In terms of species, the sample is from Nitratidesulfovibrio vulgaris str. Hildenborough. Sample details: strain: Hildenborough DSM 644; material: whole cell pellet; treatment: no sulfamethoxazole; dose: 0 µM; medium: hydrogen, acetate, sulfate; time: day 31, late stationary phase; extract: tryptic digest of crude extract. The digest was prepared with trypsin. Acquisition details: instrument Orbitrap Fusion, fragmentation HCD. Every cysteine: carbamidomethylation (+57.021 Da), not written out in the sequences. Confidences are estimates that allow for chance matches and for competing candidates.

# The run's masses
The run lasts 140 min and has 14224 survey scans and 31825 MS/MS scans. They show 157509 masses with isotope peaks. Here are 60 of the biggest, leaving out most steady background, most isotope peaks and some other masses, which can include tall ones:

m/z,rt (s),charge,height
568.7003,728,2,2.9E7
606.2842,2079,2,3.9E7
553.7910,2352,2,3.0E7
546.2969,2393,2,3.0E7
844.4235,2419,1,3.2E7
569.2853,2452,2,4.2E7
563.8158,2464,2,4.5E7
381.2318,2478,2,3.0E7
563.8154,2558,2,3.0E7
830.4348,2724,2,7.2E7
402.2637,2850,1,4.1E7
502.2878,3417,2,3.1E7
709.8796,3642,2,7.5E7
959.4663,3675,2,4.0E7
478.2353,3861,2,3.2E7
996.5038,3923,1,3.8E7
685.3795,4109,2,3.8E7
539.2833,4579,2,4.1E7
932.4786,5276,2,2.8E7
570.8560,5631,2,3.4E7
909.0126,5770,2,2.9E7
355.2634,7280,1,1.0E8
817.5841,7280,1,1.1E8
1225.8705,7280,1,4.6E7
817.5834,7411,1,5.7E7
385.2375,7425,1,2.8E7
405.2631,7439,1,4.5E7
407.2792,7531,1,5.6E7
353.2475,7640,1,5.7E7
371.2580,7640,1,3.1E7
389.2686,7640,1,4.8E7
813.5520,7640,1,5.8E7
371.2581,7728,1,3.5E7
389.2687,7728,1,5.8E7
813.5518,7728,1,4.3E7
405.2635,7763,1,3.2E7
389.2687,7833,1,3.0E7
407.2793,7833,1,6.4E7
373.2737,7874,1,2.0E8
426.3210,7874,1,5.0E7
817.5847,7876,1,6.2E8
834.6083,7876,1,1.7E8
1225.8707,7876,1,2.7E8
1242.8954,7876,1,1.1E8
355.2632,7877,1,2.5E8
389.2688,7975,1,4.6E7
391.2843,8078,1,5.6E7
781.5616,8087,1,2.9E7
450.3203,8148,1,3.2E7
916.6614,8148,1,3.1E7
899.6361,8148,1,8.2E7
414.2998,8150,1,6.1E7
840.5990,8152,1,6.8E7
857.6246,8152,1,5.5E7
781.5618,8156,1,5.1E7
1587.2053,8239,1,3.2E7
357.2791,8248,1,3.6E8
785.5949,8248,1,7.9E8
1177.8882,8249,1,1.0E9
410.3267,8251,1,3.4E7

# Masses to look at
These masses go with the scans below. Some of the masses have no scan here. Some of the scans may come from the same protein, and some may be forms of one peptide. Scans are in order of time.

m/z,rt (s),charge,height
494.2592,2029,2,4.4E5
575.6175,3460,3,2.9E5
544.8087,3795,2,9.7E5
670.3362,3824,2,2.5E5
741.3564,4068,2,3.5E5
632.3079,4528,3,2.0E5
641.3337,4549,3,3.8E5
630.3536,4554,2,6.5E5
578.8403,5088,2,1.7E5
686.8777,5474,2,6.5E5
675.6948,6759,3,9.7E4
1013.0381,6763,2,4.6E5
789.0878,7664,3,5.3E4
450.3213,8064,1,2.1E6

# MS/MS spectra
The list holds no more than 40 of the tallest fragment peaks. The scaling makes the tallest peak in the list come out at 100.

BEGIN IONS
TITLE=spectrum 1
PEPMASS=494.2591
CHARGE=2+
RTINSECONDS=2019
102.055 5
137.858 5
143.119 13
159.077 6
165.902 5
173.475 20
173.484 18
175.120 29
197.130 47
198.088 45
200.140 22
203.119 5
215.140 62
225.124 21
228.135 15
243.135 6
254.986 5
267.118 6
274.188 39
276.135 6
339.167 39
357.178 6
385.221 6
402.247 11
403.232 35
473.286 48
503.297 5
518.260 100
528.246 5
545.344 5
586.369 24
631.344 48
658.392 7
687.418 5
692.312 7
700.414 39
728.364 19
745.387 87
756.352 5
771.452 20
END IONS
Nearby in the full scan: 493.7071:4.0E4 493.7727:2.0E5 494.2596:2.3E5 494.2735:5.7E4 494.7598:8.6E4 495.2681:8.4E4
Best match: ELNIDEVR (prob. 99%)
From: Peptidase, U32 family (DVU_3314, Q725W1)
Assigned peaks:
175.120 → y1 +R
274.188 → y2 +V
403.232 → y3 +E
518.260 → y4 +D
631.344 → y5 +I
745.387 → y6 +N
243.135 → b2 +EL
357.178 → b3 +N
385.221 → y3-H2O
728.364 → y6-NH3
225.124 → b2-H2O
339.167 → b3-H2O
102.055 → a1
215.140 → a2
200.140 → internal LN-CO
228.135 → internal LN

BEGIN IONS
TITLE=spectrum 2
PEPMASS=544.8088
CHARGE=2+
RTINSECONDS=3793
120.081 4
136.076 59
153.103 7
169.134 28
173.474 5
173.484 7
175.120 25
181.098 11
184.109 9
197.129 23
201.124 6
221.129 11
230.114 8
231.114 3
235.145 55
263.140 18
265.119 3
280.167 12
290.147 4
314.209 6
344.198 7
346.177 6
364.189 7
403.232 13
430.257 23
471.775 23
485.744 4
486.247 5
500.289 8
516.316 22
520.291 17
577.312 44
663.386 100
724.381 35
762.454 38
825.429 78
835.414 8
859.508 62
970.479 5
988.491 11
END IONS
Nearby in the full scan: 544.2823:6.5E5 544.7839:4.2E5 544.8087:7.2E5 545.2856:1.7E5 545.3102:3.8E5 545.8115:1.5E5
Best match: AGTPVFLIDR (prob. 99%)
From: Peptidase, U32 family (DVU_3314, Q725W1)
Assigned peaks:
175.120 → y1 +R
290.147 → y2 +D
403.232 → y3 +I
516.316 → y4 +L
663.386 → y5 +F
762.454 → y6 +V
859.508 → y7 +P
430.257 → y7++
230.114 → b3 +AGT
471.775 → y8-H2O++
500.289 → y9-H2O++
169.134 → internal PV-CO
197.129 → internal PV
344.198 → internal PVF
120.081 → immonium F
Looks chimeric with: VYTFGPTFR (2+), giving b2 263.140, b3 364.189, y4 520.291, y5 577.312, y6 724.381, y7 825.429, y8 988.491

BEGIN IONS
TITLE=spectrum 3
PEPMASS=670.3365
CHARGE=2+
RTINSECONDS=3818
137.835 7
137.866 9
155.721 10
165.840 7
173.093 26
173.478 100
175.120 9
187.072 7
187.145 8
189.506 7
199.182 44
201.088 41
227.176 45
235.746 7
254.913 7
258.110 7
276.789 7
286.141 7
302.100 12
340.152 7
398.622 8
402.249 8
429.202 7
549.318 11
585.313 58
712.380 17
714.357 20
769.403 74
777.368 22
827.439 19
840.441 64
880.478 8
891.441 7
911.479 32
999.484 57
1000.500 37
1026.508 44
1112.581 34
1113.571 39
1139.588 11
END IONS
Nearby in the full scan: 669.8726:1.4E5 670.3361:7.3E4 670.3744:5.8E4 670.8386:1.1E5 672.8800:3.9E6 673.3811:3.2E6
Best match: AELDAAGYAFGVR (prob. 99%)
From: Peptidase, U32 family (DVU_3314, Q725W1)
Assigned peaks:
175.120 → y1 +R
549.318 → y5
712.380 → y6 +Y
769.403 → y7 +G
840.441 → y8 +A
911.479 → y9 +A
1026.508 → y10 +D
1139.588 → y11 +L
201.088 → b2 +AE
429.202 → b4 +LD
173.093 → a2
258.110 → internal DAA
Looks chimeric with: ILLGDLEPQQGR (2+), giving b2 227.176, y5 585.313, y6 714.357, y7 827.439, y9 999.484, y10 1112.581

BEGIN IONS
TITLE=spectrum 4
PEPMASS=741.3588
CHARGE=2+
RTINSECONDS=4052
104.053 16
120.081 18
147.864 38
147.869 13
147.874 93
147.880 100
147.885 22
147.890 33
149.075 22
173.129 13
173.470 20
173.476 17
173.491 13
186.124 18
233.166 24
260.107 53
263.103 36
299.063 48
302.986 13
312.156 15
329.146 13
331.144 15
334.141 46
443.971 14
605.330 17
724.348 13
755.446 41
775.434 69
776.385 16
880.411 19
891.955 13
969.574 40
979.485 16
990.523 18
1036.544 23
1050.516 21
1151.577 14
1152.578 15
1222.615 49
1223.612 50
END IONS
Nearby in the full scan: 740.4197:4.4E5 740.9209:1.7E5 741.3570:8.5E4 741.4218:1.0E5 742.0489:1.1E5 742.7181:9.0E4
Best match: MQADNFGLTELSR (prob. 90%)
From: Peptidase, U32 family (DVU_3314, Q725W1)
Assigned peaks:
605.330 → y5
775.434 → y7 +GL
1036.544 → y9 +NF
1151.577 → y10 +D
1222.615 → y11 +A
260.107 → b2 +MQ
331.144 → b3 +A
104.053 → immonium M
120.081 → immonium F
1152.578 → y10 M+1
1223.612 → y11 M+1
Looks chimeric with: FDAVAVMTATDVDK (2+), giving b2 263.103, b3 334.141, y8 880.411, y9 979.485, y10 1050.516

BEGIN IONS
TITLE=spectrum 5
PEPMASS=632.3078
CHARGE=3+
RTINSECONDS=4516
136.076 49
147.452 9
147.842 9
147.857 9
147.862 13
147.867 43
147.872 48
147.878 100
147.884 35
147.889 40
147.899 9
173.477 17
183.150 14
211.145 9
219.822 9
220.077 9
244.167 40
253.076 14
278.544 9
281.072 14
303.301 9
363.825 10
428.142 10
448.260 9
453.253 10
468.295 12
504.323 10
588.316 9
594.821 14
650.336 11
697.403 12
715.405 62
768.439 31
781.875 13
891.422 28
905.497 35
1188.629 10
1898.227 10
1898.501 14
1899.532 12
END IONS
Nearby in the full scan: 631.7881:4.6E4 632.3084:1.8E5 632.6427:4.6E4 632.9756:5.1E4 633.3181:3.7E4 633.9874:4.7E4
Best match: IGYEDEPWHATQPVPR (prob. 90%)
From: Peptidase, U32 family (DVU_3314, Q725W1)
Assigned peaks:
468.295 → y4
697.403 → y6 +TQ
768.439 → y7 +A
905.497 → y8 +H
453.253 → y8++
1188.629 → y10 +PW
594.821 → y10++
891.422 → y15++
650.336 → y11-H2O++
136.076 → immonium Y

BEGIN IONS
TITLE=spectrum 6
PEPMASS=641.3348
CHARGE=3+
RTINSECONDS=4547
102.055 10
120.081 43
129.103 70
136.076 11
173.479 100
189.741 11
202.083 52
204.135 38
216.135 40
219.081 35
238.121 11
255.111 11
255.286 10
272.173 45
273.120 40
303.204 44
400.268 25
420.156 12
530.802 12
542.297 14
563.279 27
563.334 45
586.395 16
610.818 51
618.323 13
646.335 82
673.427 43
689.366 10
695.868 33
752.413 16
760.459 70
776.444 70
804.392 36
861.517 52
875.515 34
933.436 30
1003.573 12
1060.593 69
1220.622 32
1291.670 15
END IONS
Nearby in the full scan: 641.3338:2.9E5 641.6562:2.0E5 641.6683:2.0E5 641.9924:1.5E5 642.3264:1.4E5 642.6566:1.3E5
Best match: SKGPTAFDEQTSSGLLVGK (prob. 99%)
From: Peptidase, U32 family (DVU_3314, Q725W1)
Assigned peaks:
204.135 → y2 +GK
303.204 → y3 +V
586.395 → y6 +GLL
673.427 → y7 +S
760.459 → y8 +S
216.135 → b2 +SK
542.297 → b6
689.366 → b7 +F
804.392 → b8 +D
933.436 → b9 +E
129.103 → y1-H2O
102.055 → immonium E
120.081 → immonium F
Looks chimeric with: SNAM[Oxidation]LVACGGAVNVYKPR (3+), giving b2 202.083, y2 272.173, b3 273.120, y3 400.268, b4 420.156, y4 563.334, y6 776.444, y7 875.515, y9 1003.573, y10 1060.593, y11 1220.622, y12 1291.670

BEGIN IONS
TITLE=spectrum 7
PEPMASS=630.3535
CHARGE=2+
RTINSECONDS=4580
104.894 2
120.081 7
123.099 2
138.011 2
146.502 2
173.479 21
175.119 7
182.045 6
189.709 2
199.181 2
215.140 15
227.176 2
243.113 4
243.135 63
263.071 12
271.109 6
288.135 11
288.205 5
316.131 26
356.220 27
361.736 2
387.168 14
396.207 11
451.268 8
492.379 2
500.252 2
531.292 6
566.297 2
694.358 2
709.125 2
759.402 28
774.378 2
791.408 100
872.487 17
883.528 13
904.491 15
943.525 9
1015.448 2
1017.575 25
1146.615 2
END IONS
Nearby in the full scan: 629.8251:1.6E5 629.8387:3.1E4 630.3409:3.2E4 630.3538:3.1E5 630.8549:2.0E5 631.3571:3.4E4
Best match: IELLPQDYLR (prob. 99%)
From: Peptidase, U32 family (DVU_3314, Q725W1)
Assigned peaks:
175.119 → y1 +R
288.205 → y2 +L
451.268 → y3 +Y
566.297 → y4 +D
694.358 → y5 +Q
791.408 → y6 +P
396.207 → y6++
904.491 → y7 +L
1017.575 → y8 +L
1146.615 → y9 +E
243.135 → b2 +IE
356.220 → b3 +L
774.378 → y6-NH3
215.140 → a2
199.181 → internal LL-CO
227.176 → internal LL

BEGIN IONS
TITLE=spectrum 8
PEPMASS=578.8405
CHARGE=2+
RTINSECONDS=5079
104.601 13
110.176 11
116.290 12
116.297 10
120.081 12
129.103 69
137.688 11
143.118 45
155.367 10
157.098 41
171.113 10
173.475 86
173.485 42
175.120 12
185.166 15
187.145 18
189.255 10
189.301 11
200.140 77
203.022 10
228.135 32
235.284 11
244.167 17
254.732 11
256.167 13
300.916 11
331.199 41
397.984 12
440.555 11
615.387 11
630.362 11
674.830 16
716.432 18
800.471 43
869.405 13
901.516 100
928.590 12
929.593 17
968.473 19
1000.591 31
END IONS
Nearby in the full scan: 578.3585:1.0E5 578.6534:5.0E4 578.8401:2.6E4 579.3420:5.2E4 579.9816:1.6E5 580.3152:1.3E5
Best match: GVVTGLWLSPK (prob. 99%)
From: Peptidase, U32 family (DVU_3314, Q725W1)
Assigned peaks:
244.167 → y2 +PK
331.199 → y3 +S
630.362 → y5 +WL
800.471 → y7 +GL
901.516 → y8 +T
1000.591 → y9 +V
157.098 → b2 +GV
256.167 → b3 +V
129.103 → a2

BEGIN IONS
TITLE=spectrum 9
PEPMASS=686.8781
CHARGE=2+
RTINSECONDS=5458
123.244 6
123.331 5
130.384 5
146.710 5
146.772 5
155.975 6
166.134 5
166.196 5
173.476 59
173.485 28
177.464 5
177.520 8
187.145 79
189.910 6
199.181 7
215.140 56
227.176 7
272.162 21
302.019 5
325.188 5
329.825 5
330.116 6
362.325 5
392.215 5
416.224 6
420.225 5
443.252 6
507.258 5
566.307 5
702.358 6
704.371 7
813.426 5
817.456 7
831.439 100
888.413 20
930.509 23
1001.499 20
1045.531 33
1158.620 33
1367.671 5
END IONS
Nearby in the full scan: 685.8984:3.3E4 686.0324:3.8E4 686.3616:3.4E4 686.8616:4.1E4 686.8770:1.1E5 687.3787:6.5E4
Best match: TLLDVPNLSSWK (prob. 99%)
From: Peptidase, U32 family (DVU_3314, Q725W1)
Assigned peaks:
420.225 → y3 +SWK
507.258 → y4 +S
831.439 → y7 +PNL
416.224 → y7++
930.509 → y8 +V
1045.531 → y9 +D
1158.620 → y10 +L
215.140 → b2 +TL
443.252 → b4 +LD
813.426 → y7-H2O
187.145 → a2
199.181 → internal LL-CO
227.176 → internal LL
325.188 → internal PNL

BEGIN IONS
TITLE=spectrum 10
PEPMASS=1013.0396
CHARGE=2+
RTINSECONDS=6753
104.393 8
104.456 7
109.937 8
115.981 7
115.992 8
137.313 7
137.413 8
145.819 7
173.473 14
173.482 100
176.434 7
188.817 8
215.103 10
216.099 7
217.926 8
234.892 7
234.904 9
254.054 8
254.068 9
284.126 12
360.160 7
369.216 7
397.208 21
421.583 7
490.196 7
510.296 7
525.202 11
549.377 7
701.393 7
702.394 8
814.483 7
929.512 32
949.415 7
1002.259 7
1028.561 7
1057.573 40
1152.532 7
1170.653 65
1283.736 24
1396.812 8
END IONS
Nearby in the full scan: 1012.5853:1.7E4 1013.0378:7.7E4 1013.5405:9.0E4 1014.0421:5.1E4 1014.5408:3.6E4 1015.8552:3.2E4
Best match: DVMPDALILQDLGVAEVAR (prob. 90%)
From: Peptidase, U32 family (DVU_3314, Q725W1)
Assigned peaks:
701.393 → y7
814.483 → y8 +L
929.512 → y9 +D
1057.573 → y10 +Q
1170.653 → y11 +L
1283.736 → y12 +I
1396.812 → y13 +L
215.103 → b2 +DV
284.126 → internal PDA
397.208 → internal PDAL
510.296 → internal PDALI

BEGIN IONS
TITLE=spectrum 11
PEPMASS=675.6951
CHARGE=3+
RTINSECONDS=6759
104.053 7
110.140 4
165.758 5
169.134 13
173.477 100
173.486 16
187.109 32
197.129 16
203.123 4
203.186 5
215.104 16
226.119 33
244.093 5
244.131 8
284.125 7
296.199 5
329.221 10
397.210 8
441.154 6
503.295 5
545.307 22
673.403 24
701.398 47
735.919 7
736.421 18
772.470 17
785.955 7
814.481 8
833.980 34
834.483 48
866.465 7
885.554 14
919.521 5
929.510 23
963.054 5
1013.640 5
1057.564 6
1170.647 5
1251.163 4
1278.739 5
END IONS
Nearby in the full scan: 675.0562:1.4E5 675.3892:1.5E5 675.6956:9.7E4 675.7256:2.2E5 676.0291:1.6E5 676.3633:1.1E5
The same neutral mass as scan 10, at another charge and at about the same time. Recurring here: scan 10's b2, y7, y8, y9, y10 and y11.
Best match: DVMPDALILQDLGVAEVAR (prob. 90%)
From: Peptidase, U32 family (DVU_3314, Q725W1)
Assigned peaks:
545.307 → y5
701.398 → y7 +GV
814.481 → y8 +L
929.510 → y9 +D
1057.564 → y10 +Q
1170.647 → y11 +L
215.104 → b2 +DV
187.109 → a2
284.125 → internal PDA
397.210 → internal PDAL
104.053 → immonium M
Looks chimeric with: VSGLPVVENDKLVGILTNR (3+), giving b3 244.131, y4 503.295, y6 673.403, y7 772.470, y8 885.554

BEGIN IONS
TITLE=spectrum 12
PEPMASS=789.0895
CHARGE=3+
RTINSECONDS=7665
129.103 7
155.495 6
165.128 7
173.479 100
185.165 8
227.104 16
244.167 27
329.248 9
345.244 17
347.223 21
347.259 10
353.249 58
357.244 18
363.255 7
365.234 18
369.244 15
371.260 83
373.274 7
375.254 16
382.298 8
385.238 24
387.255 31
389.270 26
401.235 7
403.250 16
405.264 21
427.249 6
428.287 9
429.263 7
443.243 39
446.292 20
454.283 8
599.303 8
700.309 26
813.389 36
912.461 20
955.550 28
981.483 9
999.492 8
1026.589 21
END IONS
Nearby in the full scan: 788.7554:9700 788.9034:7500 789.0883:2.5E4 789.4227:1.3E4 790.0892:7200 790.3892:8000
Best match: EHGFSAAIVSPELAGEDLLALPK via the M+1 peak (prob. 90%)
From: Peptidase, U32 family (DVU_3314, Q725W1)
Assigned peaks:
244.167 → y2 +PK
357.244 → y3 +L
428.287 → y4 +A
385.238 → y7++ +DLL
955.550 → y9 +GE
1026.589 → y10 +A
700.309 → b7
813.389 → b8 +I
912.461 → b9 +V
999.492 → b10 +S
129.103 → y1-H2O
981.483 → b10-H2O

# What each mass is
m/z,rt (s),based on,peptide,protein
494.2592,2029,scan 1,ELNIDEVR,"Peptidase, U32 family (Q725W1)"
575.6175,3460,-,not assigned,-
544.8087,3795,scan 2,AGTPVFLIDR,"Peptidase, U32 family (Q725W1)"
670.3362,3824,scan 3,AELDAAGYAFGVR,"Peptidase, U32 family (Q725W1)"
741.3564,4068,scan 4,MQADNFGLTELSR,"Peptidase, U32 family (Q725W1)"
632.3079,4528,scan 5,IGYEDEPWHATQPVPR,"Peptidase, U32 family (Q725W1)"
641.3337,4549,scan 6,SKGPTAFDEQTSSGLLVGK,"Peptidase, U32 family (Q725W1)"
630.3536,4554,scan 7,IELLPQDYLR,"Peptidase, U32 family (Q725W1)"
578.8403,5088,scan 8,GVVTGLWLSPK,"Peptidase, U32 family (Q725W1)"
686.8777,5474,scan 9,TLLDVPNLSSWK,"Peptidase, U32 family (Q725W1)"
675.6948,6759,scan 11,DVMPDALILQDLGVAEVAR,"Peptidase, U32 family (Q725W1)"
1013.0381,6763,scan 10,DVMPDALILQDLGVAEVAR,"Peptidase, U32 family (Q725W1)"
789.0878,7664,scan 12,EHGFSAAIVSPELAGEDLLALPK via the M+1 peak,"Peptidase, U32 family (Q725W1)"
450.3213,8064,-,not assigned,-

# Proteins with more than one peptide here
- Scans 1, 2, 3, 4, 5, 6, 7, 8, 9, 10, 11 and 12: 11 peptides of Peptidase, U32 family (DVU_3314, Q725W1). These scans cover residues 39-51, 89-107, 145-152, 227-238, 294-312, 327-352, 372-381, 443-453, 535-557 and 621-633 of its 658 residues.